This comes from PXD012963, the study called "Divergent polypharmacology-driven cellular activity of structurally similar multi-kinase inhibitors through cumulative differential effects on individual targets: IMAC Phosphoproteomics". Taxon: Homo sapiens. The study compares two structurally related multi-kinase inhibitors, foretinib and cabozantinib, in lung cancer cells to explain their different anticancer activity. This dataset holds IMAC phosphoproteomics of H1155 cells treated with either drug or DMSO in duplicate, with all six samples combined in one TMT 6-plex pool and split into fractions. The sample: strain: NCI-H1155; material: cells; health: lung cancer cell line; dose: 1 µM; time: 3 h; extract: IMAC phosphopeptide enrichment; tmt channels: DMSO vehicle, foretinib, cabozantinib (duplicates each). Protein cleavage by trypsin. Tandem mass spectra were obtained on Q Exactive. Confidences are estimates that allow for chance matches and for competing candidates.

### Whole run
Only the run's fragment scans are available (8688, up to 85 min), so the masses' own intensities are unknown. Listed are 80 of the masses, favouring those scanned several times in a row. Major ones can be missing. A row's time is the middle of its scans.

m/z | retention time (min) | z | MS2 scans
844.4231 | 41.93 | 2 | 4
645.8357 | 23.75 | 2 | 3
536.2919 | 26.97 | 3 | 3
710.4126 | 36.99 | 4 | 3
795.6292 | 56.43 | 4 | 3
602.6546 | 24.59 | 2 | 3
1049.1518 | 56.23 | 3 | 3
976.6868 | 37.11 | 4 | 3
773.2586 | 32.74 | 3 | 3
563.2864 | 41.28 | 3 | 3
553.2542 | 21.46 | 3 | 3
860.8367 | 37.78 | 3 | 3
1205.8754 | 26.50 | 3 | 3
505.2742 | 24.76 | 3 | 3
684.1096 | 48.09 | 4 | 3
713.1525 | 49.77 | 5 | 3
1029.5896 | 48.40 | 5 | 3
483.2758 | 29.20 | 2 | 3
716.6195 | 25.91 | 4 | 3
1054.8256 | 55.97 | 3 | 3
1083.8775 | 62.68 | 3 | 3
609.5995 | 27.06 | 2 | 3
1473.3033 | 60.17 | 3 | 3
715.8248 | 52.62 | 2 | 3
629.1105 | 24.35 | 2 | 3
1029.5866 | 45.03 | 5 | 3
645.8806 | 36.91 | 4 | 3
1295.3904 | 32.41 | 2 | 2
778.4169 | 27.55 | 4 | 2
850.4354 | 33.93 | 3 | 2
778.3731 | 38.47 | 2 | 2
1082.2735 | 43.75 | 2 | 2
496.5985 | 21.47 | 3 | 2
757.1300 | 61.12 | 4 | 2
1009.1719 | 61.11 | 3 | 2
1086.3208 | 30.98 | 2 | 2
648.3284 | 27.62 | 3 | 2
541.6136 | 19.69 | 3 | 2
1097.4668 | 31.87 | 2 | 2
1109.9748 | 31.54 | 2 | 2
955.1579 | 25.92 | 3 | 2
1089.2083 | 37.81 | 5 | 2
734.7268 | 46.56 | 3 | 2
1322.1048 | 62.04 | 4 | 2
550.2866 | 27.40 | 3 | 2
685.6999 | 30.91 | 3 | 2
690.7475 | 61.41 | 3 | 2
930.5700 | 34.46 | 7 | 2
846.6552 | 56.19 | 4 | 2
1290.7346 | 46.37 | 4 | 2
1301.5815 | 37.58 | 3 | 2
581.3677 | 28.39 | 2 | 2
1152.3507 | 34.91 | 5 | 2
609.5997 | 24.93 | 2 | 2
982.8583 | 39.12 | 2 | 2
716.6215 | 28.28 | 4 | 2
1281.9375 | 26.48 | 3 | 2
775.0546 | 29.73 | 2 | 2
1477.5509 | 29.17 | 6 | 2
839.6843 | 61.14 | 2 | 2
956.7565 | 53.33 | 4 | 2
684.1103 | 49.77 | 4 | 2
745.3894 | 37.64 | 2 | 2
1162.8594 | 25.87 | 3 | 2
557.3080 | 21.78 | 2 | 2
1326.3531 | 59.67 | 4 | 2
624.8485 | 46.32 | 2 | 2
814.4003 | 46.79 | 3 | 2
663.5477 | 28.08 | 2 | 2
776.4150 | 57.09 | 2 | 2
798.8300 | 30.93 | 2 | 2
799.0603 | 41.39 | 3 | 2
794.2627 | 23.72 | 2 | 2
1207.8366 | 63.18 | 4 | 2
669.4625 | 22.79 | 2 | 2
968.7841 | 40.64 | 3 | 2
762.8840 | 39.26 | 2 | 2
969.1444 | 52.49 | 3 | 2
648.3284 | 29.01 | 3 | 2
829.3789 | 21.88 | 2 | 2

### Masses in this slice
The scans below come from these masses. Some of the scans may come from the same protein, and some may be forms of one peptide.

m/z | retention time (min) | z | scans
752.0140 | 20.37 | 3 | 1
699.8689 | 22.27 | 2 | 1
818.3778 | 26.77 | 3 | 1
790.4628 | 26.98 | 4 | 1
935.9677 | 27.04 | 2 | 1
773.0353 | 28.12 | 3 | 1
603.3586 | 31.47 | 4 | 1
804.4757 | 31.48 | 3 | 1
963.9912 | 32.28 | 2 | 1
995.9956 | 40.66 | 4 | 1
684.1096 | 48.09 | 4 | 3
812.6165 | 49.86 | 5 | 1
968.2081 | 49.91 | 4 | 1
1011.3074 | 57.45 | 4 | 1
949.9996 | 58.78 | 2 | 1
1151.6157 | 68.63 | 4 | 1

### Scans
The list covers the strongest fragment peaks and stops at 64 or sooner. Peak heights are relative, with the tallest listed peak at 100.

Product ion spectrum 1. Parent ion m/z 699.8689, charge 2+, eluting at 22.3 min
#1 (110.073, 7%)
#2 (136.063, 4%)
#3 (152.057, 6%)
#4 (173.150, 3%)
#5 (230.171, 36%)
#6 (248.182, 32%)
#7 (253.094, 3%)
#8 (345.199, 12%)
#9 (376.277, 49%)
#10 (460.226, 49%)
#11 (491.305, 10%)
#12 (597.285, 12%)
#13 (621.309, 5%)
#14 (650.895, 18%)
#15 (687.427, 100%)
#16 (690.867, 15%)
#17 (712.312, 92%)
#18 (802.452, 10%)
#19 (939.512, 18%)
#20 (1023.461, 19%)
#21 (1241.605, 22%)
Call: (tmt)-DDHDPVDK(tmt)
Conf.: almost certain
From: Heterogeneous nuclear ribonucleoproteins A2/B1 (HNRNPA2B1, P22626)
Assignments:
m/z 687.43: y4
m/z 712.31: b4
m/z 376.28: y1
m/z 460.23: b2
m/z 230.17: cleaved tag
m/z 1023.46: b7
m/z 939.51: y6
m/z 690.87: precursor-H2O++
m/z 345.20: b1
m/z 597.29: b3
m/z 802.45: y5
m/z 491.31: y2
m/z 110.07: imm(H)
m/z 253.09: internal-DH

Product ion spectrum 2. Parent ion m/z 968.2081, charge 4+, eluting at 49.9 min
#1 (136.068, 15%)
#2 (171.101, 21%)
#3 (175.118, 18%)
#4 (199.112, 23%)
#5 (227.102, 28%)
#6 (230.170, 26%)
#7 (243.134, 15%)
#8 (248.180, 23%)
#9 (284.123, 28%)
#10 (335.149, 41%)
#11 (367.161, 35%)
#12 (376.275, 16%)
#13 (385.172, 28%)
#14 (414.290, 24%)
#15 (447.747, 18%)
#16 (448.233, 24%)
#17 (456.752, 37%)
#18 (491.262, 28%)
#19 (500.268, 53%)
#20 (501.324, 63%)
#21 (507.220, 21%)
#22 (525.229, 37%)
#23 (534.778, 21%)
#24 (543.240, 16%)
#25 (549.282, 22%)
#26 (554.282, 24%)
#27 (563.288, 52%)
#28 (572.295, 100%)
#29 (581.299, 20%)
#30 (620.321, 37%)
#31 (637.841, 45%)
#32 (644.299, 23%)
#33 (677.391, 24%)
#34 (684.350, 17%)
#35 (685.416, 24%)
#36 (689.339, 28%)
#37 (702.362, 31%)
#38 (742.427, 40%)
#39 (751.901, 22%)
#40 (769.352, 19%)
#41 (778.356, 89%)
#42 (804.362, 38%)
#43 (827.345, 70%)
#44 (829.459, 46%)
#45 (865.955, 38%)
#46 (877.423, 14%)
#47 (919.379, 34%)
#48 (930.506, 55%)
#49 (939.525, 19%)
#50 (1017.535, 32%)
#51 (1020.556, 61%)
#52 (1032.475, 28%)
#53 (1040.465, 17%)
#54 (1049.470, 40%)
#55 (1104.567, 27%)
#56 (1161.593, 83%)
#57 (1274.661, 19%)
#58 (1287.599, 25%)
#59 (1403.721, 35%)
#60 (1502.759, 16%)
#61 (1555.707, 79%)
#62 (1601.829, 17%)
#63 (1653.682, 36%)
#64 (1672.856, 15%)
Call: (tmt)-LASPSGSTSSGLEVVAPEGTSAPGGGPGTLDDS(ph)ATIC(cam)R via the M+2 peak
Conf.: almost certain
From: Transcription intermediary factor 1-beta (TRIM28, Q13263)
Assignments:
m/z 778.36: y16-H3PO4++
m/z 1161.59: b11
m/z 1555.71: y16-H3PO4
m/z 827.35: y16++
m/z 501.32: b3
m/z 930.51: b8
m/z 829.46: b7
m/z 335.15: y2
m/z 1049.47: y22-H3PO4++
m/z 742.43: b6
m/z 804.36: y7-H3PO4
m/z 620.32: y5
m/z 1653.68: y16
m/z 1403.72: b13
m/z 919.38: y8-H3PO4
m/z 1017.54: b9
m/z 385.17: internal-PEGT
m/z 227.10: internal-PE
m/z 689.34: y6-H3PO4
m/z 284.12: internal-PEG
m/z 1032.48: y9-H3PO4
m/z 1104.57: b10
m/z 230.17: cleaved tag
m/z 1287.60: y12-H3PO4
m/z 414.29: b2
m/z 685.42: b5
m/z 448.23: y3
m/z 644.30: y12-H3PO4++
m/z 549.28: y4
m/z 1274.66: b12
m/z 175.12: y1
m/z 1601.83: b15
m/z 543.24: internal-PEGTSA
m/z 243.13: internal-LE

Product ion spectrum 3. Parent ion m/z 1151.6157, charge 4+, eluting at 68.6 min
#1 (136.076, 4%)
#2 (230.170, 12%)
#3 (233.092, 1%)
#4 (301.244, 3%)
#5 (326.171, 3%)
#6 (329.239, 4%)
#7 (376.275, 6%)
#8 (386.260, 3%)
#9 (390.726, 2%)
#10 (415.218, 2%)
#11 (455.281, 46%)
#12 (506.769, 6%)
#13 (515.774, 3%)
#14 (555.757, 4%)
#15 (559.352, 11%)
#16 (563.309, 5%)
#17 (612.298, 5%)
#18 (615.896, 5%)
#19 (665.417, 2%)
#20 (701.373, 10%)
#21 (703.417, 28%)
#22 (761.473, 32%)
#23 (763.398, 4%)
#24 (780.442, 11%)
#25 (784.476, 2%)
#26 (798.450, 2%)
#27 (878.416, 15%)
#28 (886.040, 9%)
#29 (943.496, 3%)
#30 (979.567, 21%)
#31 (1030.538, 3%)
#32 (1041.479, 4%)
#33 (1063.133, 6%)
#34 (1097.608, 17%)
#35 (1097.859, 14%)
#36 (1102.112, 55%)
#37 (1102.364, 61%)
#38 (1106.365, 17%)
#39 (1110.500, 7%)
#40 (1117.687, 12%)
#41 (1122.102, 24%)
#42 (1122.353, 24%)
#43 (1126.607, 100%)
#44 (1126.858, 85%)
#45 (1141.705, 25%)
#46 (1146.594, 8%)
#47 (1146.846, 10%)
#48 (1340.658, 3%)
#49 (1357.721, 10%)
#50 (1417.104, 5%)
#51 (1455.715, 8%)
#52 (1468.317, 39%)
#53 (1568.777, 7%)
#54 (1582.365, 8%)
Call: (tmt)-VGS(ph)PLDYSLVDLPSTNGQS(ph)PGK(tmt)AIENLIGK(tmt)PTEK(tmt) via the M+2 peak
Conf.: about even
Alternative assignments: (tmt)-VGS(ph)PLDYSLVDLPS(ph)TNGQSPGK(tmt)AIENLIGK(tmt)PTEK(tmt) via the M+2 peak (less likely); (tmt)-VGS(ph)PLDYSLVDLPS(ph)TN(deam)GQSPGK(tmt)AIENLIGK(tmt)PTEK(tmt) via the M+1 peak (less likely); (tmt)-VGS(ph)PLDYSLVDLPST(ph)NGQSPGK(tmt)AIENLIGK(tmt)PTEK(tmt) via the M+2 peak (less likely)
From: Remodeling and spacing factor 1 (RSF1, Q96T23)
Assignments, assuming the first:
m/z 1126.61: precursor-H3PO4++++
m/z 1126.86: precursor-H3PO4++++ 13C
m/z 455.28: b3-H3PO4
m/z 761.47: y15+++
m/z 703.42: y4
m/z 1141.71: y15++
m/z 878.42: b6
m/z 1117.69: y6
m/z 230.17: cleaved tag
m/z 559.35: y6++
m/z 780.44: b6-H3PO4
m/z 1146.85: precursor-NH3++++
m/z 1357.72: b11-H3PO4
m/z 886.04: y12++
m/z 1568.78: b12
m/z 1110.50: b8-H2O
m/z 376.28: y1
m/z 615.90: y7++
m/z 329.24: b1
m/z 1041.48: b7
m/z 763.40: b5
m/z 136.08: imm(Y)
m/z 1340.66: b10
m/z 943.50: b7-H3PO4
m/z 1030.54: b8-H3PO4
m/z 386.26: b2
m/z 326.17: internal-PLD
m/z 301.24: a1
m/z 665.42: b5-H3PO4
m/z 415.22: internal-SLVD

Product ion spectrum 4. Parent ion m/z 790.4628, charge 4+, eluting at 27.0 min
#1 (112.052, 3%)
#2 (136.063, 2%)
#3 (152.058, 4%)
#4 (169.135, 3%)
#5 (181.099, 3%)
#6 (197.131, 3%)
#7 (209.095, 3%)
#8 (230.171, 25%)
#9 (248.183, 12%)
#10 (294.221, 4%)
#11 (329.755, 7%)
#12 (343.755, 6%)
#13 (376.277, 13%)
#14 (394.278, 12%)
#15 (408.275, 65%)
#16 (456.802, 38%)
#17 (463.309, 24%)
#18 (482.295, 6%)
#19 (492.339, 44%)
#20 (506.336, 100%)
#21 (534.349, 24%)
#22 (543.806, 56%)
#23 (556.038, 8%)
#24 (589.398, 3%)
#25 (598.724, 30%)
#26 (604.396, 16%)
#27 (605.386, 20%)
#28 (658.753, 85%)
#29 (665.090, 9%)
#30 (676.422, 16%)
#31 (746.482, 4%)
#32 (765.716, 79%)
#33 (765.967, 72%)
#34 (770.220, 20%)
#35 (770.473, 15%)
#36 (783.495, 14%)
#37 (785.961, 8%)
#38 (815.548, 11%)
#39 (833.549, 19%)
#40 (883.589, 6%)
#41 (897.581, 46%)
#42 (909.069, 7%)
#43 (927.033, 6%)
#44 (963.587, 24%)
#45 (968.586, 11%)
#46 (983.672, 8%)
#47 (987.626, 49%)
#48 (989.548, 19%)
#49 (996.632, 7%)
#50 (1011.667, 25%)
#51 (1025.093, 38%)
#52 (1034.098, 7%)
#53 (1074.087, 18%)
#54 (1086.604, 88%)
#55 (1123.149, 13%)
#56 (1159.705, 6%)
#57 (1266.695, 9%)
Call: (tmt)-K(tmt)VEPVPVTK(tmt)QPT(ph)PPSEAAASK(tmt) via the M+1 peak
Conf.: almost certain
From: Kinectin (KTN1, Q86UP2)
Assignments:
m/z 506.34: b5++
m/z 1086.60: y9
m/z 765.72: precursor-H3PO4++++
m/z 765.97: precursor-H3PO4++++ 13C
m/z 408.28: b3++
m/z 543.81: y9++
m/z 987.63: b12-H3PO4++
m/z 897.58: b10++
m/z 456.80: b4++
m/z 1025.09: y16-H3PO4++
m/z 598.72: b10+++
m/z 230.17: cleaved tag
m/z 1011.67: b5
m/z 534.35: y3
m/z 463.31: y2
m/z 605.39: y4
m/z 989.55: y8
m/z 833.55: b9++
m/z 1074.09: y16++
m/z 676.42: y5
m/z 604.40: b7++
m/z 783.50: internal-PVTK(tmt)Q
m/z 1123.15: y18-H3PO4++
m/z 376.28: y1
m/z 815.55: b3
m/z 1266.70: y11-H3PO4
m/z 556.04: b9+++
m/z 785.96: precursor-NH3++++
m/z 983.67: a5
m/z 927.03: y14-H3PO4++
m/z 343.76: b2++
m/z 294.22: b1++
m/z 169.14: internal-PV-CO
m/z 197.13: internal-PV

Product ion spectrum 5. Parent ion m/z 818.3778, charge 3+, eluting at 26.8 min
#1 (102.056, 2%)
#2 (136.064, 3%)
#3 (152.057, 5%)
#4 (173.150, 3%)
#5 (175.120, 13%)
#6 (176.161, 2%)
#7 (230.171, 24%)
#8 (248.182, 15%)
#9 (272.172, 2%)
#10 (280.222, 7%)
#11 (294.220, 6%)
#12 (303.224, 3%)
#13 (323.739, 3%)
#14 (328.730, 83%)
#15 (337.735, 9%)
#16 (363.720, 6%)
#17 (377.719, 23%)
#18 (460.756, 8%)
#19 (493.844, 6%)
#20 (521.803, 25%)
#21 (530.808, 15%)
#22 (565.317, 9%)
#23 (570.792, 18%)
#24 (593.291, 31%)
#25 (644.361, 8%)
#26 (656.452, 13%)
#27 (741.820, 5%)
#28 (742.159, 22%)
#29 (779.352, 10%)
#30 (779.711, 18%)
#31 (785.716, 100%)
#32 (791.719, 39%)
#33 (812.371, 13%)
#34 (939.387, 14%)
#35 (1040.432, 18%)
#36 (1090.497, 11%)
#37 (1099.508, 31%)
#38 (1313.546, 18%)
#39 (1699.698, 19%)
Call: (tmt)-K(tmt)S(ph)PSSDSWTC(cam)ADTSTER
Conf.: almost certain
From: ADP-ribosylation factor GTPase-activating protein 1 (ARFGAP1, Q8N6T3)
Assignments:
m/z 785.72: precursor-H3PO4+++
m/z 328.73: b2-H3PO4++
m/z 593.29: y5
m/z 521.80: b6-H3PO4++
m/z 230.17: cleaved tag
m/z 377.72: b2++
m/z 1699.70: y15
m/z 1313.55: y11
m/z 570.79: b6++
m/z 1040.43: y9
m/z 939.39: y8
m/z 175.12: y1
m/z 812.37: precursor-H2O+++
m/z 656.45: b2-H3PO4
m/z 779.35: y7
m/z 565.32: b7-H3PO4++
m/z 460.76: b4-H2O++
m/z 294.22: b1++
m/z 102.06: imm(E)

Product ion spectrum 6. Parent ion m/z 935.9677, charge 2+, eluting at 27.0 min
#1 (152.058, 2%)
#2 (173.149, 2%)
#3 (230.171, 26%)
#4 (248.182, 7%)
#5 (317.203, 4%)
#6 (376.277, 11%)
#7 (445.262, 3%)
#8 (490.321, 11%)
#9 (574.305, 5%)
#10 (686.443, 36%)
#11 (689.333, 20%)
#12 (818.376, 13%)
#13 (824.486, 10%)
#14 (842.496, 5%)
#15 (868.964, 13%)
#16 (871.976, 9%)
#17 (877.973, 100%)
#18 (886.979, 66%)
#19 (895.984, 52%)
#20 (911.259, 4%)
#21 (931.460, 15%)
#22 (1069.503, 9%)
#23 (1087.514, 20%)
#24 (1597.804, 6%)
Call: (tmt)-SQEDEISS(ph)PVNK(tmt)
Conf.: highly likely
Alternative assignments: (tmt)-SQEDEIS(ph)SPVNK(tmt) (less likely)
From: Telomere-associated protein RIF1 (RIF1, Q5UIP0)
Assignments, assuming the first:
m/z 886.98: precursor-H3PO4++
m/z 686.44: y4
m/z 230.17: cleaved tag
m/z 689.33: b4
m/z 1087.51: b8-H3PO4
m/z 931.46: b6
m/z 818.38: b5
m/z 376.28: y1
m/z 490.32: y2
m/z 842.50: y6-H3PO4
m/z 574.31: b3
m/z 317.20: b1
m/z 445.26: b2

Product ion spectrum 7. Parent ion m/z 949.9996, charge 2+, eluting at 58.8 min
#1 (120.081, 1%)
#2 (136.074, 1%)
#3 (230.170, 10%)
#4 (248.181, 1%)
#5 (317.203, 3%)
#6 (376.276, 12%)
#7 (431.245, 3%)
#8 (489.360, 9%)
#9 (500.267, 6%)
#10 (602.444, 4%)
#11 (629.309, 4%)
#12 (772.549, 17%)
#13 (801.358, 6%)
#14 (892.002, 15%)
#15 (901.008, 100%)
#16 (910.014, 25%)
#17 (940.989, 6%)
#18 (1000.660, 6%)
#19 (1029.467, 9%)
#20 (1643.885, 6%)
Call: (tmt)-SNS(ph)EGDLDGLILK(tmt)
Conf.: almost certain
From: Zinc finger protein 84 (ZNF84, P51523)
Assignments:
m/z 901.01: precursor-H3PO4++
m/z 772.55: y5
m/z 376.28: y1
m/z 230.17: cleaved tag
m/z 489.36: y2
m/z 1029.47: b8-H3PO4
m/z 1000.66: y7
m/z 801.36: b6-H3PO4
m/z 500.27: b3-H3PO4
m/z 940.99: precursor-H2O++
m/z 602.44: y3
m/z 629.31: b4-H3PO4
m/z 431.25: b2
m/z 317.20: b1

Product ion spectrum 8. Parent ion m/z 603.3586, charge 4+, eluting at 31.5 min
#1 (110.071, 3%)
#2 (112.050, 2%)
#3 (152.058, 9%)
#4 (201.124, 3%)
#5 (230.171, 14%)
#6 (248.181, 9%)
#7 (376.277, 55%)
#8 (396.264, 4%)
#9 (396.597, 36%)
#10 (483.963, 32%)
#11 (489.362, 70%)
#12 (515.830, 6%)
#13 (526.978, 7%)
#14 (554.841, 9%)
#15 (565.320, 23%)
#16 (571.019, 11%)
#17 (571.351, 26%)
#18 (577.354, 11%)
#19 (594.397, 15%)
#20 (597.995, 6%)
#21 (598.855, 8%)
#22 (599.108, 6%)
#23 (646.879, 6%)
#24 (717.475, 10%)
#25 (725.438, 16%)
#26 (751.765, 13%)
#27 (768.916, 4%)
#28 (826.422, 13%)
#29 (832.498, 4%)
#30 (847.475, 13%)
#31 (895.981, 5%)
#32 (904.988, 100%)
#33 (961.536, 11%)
Call: (tmt)-K(tmt)K(tmt)QDFDEDDILK(tmt)
Conf.: almost certain
From: Eukaryotic translation initiation factor 5B (EIF5B, O60841)
Assignments:
m/z 904.99: b9++
m/z 489.36: y2
m/z 376.28: y1
m/z 396.60: b4+++
m/z 483.96: b6+++
m/z 565.32: b8+++
m/z 725.44: b6++
m/z 594.40: b4++
m/z 230.17: cleaved tag
m/z 847.48: b8++
m/z 961.54: y6
m/z 717.48: y4
m/z 598.86: precursor-H2O++++
m/z 526.98: b7+++
m/z 599.11: precursor-H2O++++ 13C
m/z 895.98: b9-H2O++
m/z 832.50: y5

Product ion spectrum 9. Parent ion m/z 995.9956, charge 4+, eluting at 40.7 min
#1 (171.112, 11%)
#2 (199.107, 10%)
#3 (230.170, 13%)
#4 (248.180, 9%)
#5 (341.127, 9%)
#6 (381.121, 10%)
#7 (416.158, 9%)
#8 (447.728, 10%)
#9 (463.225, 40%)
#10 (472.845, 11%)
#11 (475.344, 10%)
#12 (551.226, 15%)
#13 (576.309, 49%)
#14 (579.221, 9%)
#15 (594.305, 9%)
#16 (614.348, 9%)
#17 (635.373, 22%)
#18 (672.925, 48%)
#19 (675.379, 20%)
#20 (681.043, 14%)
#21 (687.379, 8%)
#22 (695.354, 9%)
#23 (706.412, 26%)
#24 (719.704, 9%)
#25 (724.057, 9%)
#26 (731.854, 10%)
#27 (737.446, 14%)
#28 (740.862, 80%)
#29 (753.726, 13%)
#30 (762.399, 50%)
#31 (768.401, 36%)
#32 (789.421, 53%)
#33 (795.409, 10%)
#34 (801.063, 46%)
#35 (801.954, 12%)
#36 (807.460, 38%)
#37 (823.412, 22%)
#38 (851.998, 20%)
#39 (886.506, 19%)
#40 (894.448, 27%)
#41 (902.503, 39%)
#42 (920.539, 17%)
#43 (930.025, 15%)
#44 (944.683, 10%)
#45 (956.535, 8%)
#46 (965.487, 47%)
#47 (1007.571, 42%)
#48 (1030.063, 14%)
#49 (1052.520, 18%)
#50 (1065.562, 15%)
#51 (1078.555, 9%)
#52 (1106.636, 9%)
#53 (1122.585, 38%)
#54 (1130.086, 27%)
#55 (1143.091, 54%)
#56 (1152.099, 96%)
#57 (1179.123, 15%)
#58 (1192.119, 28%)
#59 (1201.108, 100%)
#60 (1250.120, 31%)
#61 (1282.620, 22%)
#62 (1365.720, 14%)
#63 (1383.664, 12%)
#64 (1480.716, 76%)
Call: (tmt)-K(tmt)K(tmt)PSTDEQTS(ph)SAEEDVPTC(cam)GYLNVLSNSR via the M+1 peak
Conf.: more likely than not
Alternative assignments: (tmt)-K(tmt)K(tmt)PSTDEQTSS(ph)AEEDVPTC(cam)GYLNVLSNSR via the M+1 peak (less likely)
From: Actin filament-associated protein 1 (AFAP1, Q8N556)
Assignments, assuming the first:
m/z 1152.10: b15-H3PO4++
m/z 740.86: y13++
m/z 1480.72: y13
m/z 789.42: y7
m/z 576.31: y5
m/z 672.93: b6++
m/z 801.06: b15+++
m/z 463.23: y4
m/z 902.50: y8
m/z 1122.59: y10
m/z 1282.62: y11
m/z 675.38: y6
m/z 852.00: b9++
m/z 886.51: b10-H3PO4++
m/z 1065.56: y9
m/z 930.03: b11-H3PO4++
m/z 1030.06: b13-H3PO4++
m/z 737.45: b7++
m/z 230.17: cleaved tag
m/z 1383.66: y12
m/z 472.85: b2++
m/z 171.11: internal-PT-CO
m/z 381.12: internal-C(cam)GY
m/z 944.68: b2
m/z 199.11: internal-PT
m/z 731.85: y13-H2O++
m/z 719.70: b13+++
m/z 579.22: internal-PTC(cam)GY
m/z 416.16: internal-PTC(cam)G

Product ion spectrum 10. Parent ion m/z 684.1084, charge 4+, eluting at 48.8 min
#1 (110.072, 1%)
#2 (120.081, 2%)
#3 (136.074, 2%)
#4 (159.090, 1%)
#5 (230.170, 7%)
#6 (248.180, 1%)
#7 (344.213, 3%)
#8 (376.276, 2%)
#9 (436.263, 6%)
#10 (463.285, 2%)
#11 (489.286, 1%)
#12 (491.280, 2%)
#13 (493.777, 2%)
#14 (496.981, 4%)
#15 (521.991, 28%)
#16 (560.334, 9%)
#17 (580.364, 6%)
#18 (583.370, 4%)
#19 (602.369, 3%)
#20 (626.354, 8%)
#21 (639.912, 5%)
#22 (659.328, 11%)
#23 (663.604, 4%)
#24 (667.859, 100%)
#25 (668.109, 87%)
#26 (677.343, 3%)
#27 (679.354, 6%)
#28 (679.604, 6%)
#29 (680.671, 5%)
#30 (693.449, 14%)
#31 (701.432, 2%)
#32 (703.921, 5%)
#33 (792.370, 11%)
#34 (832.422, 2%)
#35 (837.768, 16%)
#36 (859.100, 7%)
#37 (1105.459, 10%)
Call: (tmt)-NFGEDM(ox)DDERLK(tmt)DLFGK(tmt) via the M+1 peak
Conf.: almost certain
From: Polyadenylate-binding protein 1 (PABPC1, P11940) (or a close relative)
Assignments:
m/z 667.86: precursor-CH4SO++++
m/z 668.11: precursor-CH4SO++++ 13C
m/z 521.99: y9+++
m/z 693.45: y4
m/z 792.37: b5
m/z 659.33: b4-H2O
m/z 1105.46: b8-CH4SO
m/z 560.33: y10+++
m/z 230.17: cleaved tag
m/z 679.35: precursor-H2O++++
m/z 580.36: y3
m/z 679.60: precursor-NH3++++
m/z 639.91: y7++
m/z 583.37: y6++
m/z 677.34: b4
m/z 344.21: b1
m/z 376.28: y1
m/z 491.28: b2
m/z 463.29: a2
m/z 120.08: imm(F)

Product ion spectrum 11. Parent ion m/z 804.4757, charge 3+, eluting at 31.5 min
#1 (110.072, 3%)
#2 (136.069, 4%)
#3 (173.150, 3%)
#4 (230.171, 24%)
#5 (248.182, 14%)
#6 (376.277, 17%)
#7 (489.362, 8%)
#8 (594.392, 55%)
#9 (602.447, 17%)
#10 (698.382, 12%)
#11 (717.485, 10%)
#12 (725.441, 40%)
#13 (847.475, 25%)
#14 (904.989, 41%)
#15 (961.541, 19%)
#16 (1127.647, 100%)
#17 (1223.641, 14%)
Call: (tmt)-K(tmt)K(tmt)QDFDEDDILK(tmt) via the M+1 peak
Conf.: almost certain
From: Eukaryotic translation initiation factor 5B (EIF5B, O60841)
Assignments:
m/z 594.39: b4++
m/z 904.99: b9++
m/z 725.44: b6++
m/z 847.48: b8++
m/z 230.17: cleaved tag
m/z 961.54: y6
m/z 376.28: y1
m/z 602.45: y3
m/z 1223.64: y8
m/z 489.36: y2

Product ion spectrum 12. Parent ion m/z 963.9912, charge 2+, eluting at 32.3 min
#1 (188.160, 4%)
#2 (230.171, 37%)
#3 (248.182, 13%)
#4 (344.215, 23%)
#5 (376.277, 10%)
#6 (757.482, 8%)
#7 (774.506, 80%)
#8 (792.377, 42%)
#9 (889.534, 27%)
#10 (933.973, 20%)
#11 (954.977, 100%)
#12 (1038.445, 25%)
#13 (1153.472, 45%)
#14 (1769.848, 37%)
Call: (tmt)-NFGEDMDDERLK(tmt)
Conf.: highly likely
From: Polyadenylate-binding protein 1 (PABPC1, P11940) (or a close relative)
Assignments:
m/z 954.98: precursor-H2O++
m/z 774.51: y4
m/z 1153.47: b8
m/z 792.38: b5
m/z 230.17: cleaved tag
m/z 889.53: y5
m/z 1038.45: b7
m/z 344.22: b1
m/z 376.28: y1
m/z 757.48: y4-NH3

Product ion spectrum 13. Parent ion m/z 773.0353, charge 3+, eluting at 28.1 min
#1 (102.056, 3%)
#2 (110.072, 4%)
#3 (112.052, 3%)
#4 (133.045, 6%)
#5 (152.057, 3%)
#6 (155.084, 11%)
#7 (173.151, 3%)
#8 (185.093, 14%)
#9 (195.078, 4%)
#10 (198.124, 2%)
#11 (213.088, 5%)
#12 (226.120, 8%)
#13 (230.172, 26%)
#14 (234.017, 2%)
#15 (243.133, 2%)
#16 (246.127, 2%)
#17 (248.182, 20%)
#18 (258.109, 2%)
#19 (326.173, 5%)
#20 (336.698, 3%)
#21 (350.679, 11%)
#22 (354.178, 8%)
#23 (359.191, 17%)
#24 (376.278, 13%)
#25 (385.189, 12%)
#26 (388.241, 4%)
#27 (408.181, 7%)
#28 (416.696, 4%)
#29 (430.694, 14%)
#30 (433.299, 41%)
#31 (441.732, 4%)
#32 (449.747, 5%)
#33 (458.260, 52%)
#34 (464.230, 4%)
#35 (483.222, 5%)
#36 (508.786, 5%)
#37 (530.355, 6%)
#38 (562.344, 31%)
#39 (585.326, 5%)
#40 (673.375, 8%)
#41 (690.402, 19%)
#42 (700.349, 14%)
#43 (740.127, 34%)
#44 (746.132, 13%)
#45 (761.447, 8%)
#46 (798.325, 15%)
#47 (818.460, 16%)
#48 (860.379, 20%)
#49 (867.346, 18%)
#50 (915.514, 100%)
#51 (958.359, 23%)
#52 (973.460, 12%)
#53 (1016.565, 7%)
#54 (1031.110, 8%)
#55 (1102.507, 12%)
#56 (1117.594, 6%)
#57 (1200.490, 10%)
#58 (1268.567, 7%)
Call: (tmt)-SAS(ph)QDC(cam)IETTPGAQEGK(tmt)
Conf.: highly likely
From: Amyloid-beta A4 precursor protein-binding family A member 2 (APBA2, Q99767)
Assignments:
m/z 915.51: y7
m/z 458.26: y7++
m/z 433.30: y2
m/z 562.34: y3
m/z 230.17: cleaved tag
m/z 958.36: b6
m/z 860.38: b6-H3PO4
m/z 690.40: y4
m/z 818.46: y6
m/z 798.33: b5
m/z 700.35: b5-H3PO4
m/z 376.28: y1
m/z 1102.51: b8-H3PO4
m/z 973.46: b7-H3PO4
m/z 155.08: internal-PG
m/z 1200.49: b8
m/z 226.12: internal-PGA
m/z 354.18: internal-PGAQ
m/z 761.45: y5
m/z 673.38: y4-NH3
m/z 1016.57: y8
m/z 133.05: imm(C(cam))
m/z 585.33: b4-H3PO4
m/z 508.79: y8++
m/z 483.22: internal-PGAQE
m/z 449.75: y7-NH3++
m/z 388.24: b2
m/z 336.70: y4-H2O++
m/z 102.06: imm(E)
m/z 243.13: internal-IE
m/z 258.11: internal-QE

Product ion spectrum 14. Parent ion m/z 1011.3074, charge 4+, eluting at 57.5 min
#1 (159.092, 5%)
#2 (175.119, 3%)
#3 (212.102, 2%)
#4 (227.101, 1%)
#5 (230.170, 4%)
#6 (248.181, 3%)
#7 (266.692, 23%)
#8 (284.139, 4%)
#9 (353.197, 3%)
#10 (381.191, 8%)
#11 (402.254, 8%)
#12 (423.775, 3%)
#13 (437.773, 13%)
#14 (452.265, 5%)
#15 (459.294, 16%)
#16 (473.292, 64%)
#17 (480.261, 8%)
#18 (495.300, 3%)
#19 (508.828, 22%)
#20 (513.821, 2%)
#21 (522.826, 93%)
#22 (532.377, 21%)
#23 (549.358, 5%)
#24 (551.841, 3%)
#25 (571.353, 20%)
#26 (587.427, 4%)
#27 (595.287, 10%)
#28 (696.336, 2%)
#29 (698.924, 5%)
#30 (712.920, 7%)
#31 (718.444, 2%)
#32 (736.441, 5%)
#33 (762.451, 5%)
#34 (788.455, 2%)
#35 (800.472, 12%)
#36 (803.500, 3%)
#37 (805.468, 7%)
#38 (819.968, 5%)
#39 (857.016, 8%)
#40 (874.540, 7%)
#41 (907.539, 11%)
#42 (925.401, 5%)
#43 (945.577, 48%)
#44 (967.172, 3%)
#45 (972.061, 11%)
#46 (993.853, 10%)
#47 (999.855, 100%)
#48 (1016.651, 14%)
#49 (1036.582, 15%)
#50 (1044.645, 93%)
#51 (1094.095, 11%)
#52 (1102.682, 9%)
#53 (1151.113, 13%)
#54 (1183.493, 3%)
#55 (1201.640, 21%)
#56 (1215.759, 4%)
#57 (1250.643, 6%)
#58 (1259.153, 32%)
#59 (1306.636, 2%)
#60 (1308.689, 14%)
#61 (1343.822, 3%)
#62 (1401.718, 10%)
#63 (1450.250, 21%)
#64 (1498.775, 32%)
Call: (tmt)-K(tmt)SEAAVPPWVDTNDEETIQQQILALSADK(tmt)R via the M+2 peak
Conf.: almost certain
From: Synapse-associated protein 1 (SYAP1, Q96A49)
Assignments:
m/z 522.83: b6++
m/z 1044.65: b6
m/z 473.29: b5++
m/z 945.58: b5
m/z 1498.78: y24++
m/z 1259.15: y20++
m/z 266.69: y2++
m/z 1450.25: y23++
m/z 532.38: y2
m/z 1201.64: y19++
m/z 571.35: b7++
m/z 1036.58: y16++
m/z 1308.69: y21++
m/z 1016.65: a6
m/z 437.77: b4++
m/z 1151.11: y18++
m/z 800.47: y12++
m/z 907.54: y14++
m/z 1094.10: y17++
m/z 972.06: y15++
m/z 595.29: internal-PPWVD
m/z 1401.72: y22++
m/z 1102.68: y8
m/z 381.19: internal-PPW
m/z 402.25: b3++
m/z 480.26: internal-VPPW
m/z 857.02: y13++
m/z 874.54: b4
m/z 805.47: y5
m/z 712.92: b9++
m/z 1250.64: y20-NH3++
m/z 736.44: y11++
m/z 159.09: imm(W)
m/z 819.97: b11++
m/z 762.45: b10++
m/z 230.17: cleaved tag
m/z 284.14: internal-PW
m/z 1215.76: y9
m/z 587.43: b1
m/z 175.12: y1
m/z 967.17: y23+++
m/z 1343.82: y10
m/z 495.30: y7++
m/z 803.50: b3
m/z 551.84: y8++
m/z 696.34: internal-PPWVDT
m/z 513.82: b6-H2O++
m/z 718.44: y4

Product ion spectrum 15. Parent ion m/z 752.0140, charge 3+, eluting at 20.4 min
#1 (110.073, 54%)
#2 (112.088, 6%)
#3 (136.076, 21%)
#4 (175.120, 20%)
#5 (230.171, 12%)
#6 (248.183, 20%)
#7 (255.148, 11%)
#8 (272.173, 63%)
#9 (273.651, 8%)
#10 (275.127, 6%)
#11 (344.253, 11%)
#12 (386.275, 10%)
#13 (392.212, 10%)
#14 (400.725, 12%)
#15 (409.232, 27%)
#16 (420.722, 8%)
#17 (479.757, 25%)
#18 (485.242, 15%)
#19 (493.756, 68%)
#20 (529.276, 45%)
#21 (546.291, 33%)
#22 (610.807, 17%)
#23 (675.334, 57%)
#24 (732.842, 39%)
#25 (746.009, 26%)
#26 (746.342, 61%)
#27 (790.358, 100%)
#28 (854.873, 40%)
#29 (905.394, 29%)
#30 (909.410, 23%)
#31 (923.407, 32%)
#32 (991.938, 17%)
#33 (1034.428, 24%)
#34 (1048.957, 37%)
Call: (tmt)-RHYNGEAYEDDEHHPR
Conf.: almost certain
From: DnaJ homolog subfamily A member 1 (DNAJA1, P31689)
Assignments:
m/z 790.36: y6
m/z 493.76: b6++
m/z 272.17: y2
m/z 746.34: precursor-NH3+++
m/z 675.33: y5
m/z 110.07: imm(H)
m/z 529.28: b7++
m/z 854.87: b12++
m/z 732.84: b10++
m/z 546.29: y4
m/z 923.41: b13++
m/z 905.39: y7
m/z 409.23: y3
m/z 746.01: precursor-H2O+++
m/z 1034.43: y8
m/z 136.08: imm(Y)
m/z 175.12: y1
m/z 610.81: b8++
m/z 991.94: b14++
m/z 485.24: b6-NH3++
m/z 230.17: cleaved tag
m/z 400.73: b4++
m/z 255.15: y2-NH3
m/z 386.28: b1
m/z 420.72: b5-NH3++
m/z 273.65: y4++
m/z 112.09: imm(R-NH3)
m/z 275.13: internal-HH

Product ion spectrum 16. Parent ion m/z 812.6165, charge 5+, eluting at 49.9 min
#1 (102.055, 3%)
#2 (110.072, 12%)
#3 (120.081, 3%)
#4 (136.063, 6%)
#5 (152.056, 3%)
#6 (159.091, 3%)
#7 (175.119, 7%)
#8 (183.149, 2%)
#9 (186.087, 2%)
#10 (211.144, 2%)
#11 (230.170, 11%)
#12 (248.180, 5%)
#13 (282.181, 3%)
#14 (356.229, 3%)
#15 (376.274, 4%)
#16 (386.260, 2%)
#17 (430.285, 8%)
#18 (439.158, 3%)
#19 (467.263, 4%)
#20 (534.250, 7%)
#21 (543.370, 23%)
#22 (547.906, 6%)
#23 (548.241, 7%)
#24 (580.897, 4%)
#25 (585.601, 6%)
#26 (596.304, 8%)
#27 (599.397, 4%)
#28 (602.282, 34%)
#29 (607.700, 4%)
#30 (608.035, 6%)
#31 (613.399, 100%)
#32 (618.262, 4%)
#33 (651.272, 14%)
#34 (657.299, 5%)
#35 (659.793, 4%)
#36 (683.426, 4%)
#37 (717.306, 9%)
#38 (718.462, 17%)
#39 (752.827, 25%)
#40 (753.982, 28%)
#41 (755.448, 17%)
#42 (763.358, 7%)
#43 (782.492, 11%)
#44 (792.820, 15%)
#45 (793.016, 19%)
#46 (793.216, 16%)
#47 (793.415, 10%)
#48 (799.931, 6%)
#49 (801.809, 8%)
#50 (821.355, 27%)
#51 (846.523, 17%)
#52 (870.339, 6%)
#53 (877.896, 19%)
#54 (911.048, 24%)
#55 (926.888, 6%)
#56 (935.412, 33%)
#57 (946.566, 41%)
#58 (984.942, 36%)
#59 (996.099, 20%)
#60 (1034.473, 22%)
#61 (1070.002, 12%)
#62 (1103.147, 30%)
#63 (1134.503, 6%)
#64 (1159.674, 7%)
Call: (tmt)-SLIPDIK(tmt)PLAGQEAVVDLHADDSRIS(ph)EDETER via the M+2 peak
Conf.: about even
Alternative assignments: (tmt)-SLIPDIK(tmt)PLAGQEAVVDLHADDS(ph)RISEDETER via the M+2 peak (about even)
From: Apoptotic chromatin condensation inducer in the nucleus (ACIN1, Q9UKV3)
Assignments, assuming the first:
m/z 613.40: b7++
m/z 946.57: b14++
m/z 984.94: y17-H3PO4++
m/z 602.28: y10-H3PO4++
m/z 935.41: y16-H3PO4++
m/z 1103.15: b17++
m/z 753.98: b10++
m/z 821.36: y14-H3PO4++
m/z 752.83: y13-H3PO4++
m/z 911.05: b13++
m/z 543.37: b3
m/z 1034.47: y18-H3PO4++
m/z 996.10: b15++
m/z 877.90: y15-H3PO4++
m/z 755.45: b5
m/z 718.46: b9++
m/z 846.52: b12++
m/z 792.82: y13-H2O++
m/z 651.27: y10++
m/z 1070.00: y19-H3PO4++
m/z 110.07: imm(H)
m/z 230.17: cleaved tag
m/z 782.49: b11++
m/z 717.31: y12-H3PO4++
m/z 430.29: b2
m/z 801.81: y13++
m/z 596.30: internal-PLAGQE
m/z 175.12: y1
m/z 534.25: y4
m/z 1159.67: b18++
m/z 870.34: y14++
m/z 926.89: y15++
m/z 618.26: y15+++
m/z 659.79: y11-H3PO4++
m/z 467.26: internal-PLAGQ
m/z 683.43: internal-PDIK(tmt)
m/z 102.06: imm(E)
m/z 282.18: internal-PLA
m/z 439.16: internal-HADD
m/z 183.15: internal-IP-CO
m/z 186.09: internal-GQ
m/z 211.14: internal-IP

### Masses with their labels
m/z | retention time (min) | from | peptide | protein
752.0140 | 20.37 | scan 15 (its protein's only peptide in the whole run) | (tmt)-RHYNGEAYEDDEHHPR | DNAJA1 (rests on one peptide)
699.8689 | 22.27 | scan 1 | (tmt)-DDHDPVDK(tmt) | HNRNPA2B1
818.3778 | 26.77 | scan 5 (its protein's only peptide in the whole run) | (tmt)-K(tmt)S(ph)PSSDSWTC(cam)ADTSTER | ARFGAP1 (rests on one peptide)
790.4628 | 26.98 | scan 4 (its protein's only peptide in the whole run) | (tmt)-K(tmt)VEPVPVTK(tmt)QPT(ph)PPSEAAASK(tmt) via the M+1 peak | KTN1 (rests on one peptide)
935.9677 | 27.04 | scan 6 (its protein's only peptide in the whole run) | (tmt)-SQEDEISS(ph)PVNK(tmt) (site uncertain) | RIF1 (rests on one peptide)
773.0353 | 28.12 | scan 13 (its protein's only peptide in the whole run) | (tmt)-SAS(ph)QDC(cam)IETTPGAQEGK(tmt) | APBA2 (rests on one peptide)
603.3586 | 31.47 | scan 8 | (tmt)-K(tmt)K(tmt)QDFDEDDILK(tmt) | EIF5B
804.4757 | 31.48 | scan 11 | (tmt)-K(tmt)K(tmt)QDFDEDDILK(tmt) via the M+1 peak | EIF5B
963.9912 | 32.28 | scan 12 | (tmt)-NFGEDMDDERLK(tmt) | PABPC1 (or a close relative)
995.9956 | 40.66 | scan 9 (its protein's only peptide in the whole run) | (tmt)-K(tmt)K(tmt)PSTDEQTS(ph)SAEEDVPTC(cam)GYLNVLSNSR via the M+1 peak (site uncertain) | AFAP1 (rests on one peptide)
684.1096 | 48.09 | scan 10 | (tmt)-NFGEDM(ox)DDERLK(tmt)DLFGK(tmt) via the M+1 peak | PABPC1 (or a close relative)
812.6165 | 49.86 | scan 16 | (tmt)-SLIPDIK(tmt)PLAGQEAVVDLHADDSRIS(ph)EDETER via the M+2 peak (site uncertain) | ACIN1
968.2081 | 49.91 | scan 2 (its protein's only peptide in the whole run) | (tmt)-LASPSGSTSSGLEVVAPEGTSAPGGGPGTLDDS(ph)ATIC(cam)R via the M+2 peak | TRIM28 (rests on one peptide)
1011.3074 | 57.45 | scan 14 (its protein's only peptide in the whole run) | (tmt)-K(tmt)SEAAVPPWVDTNDEETIQQQILALSADK(tmt)R via the M+2 peak | SYAP1 (rests on one peptide)
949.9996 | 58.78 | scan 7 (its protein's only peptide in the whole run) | (tmt)-SNS(ph)EGDLDGLILK(tmt) | ZNF84 (rests on one peptide)
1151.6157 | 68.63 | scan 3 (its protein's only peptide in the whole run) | (tmt)-VGS(ph)PLDYSLVDLPSTNGQS(ph)PGK(tmt)AIENLIGK(tmt)PTEK(tmt) via the M+2 peak (modification uncertain) | RSF1 (rests on one peptide)

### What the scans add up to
- Scans 10 and 12: 2 peptides of Polyadenylate-binding protein 1 (PABPC1, P11940). These scans cover residues 197-213 of its 636 residues. Each could also come from a close relative.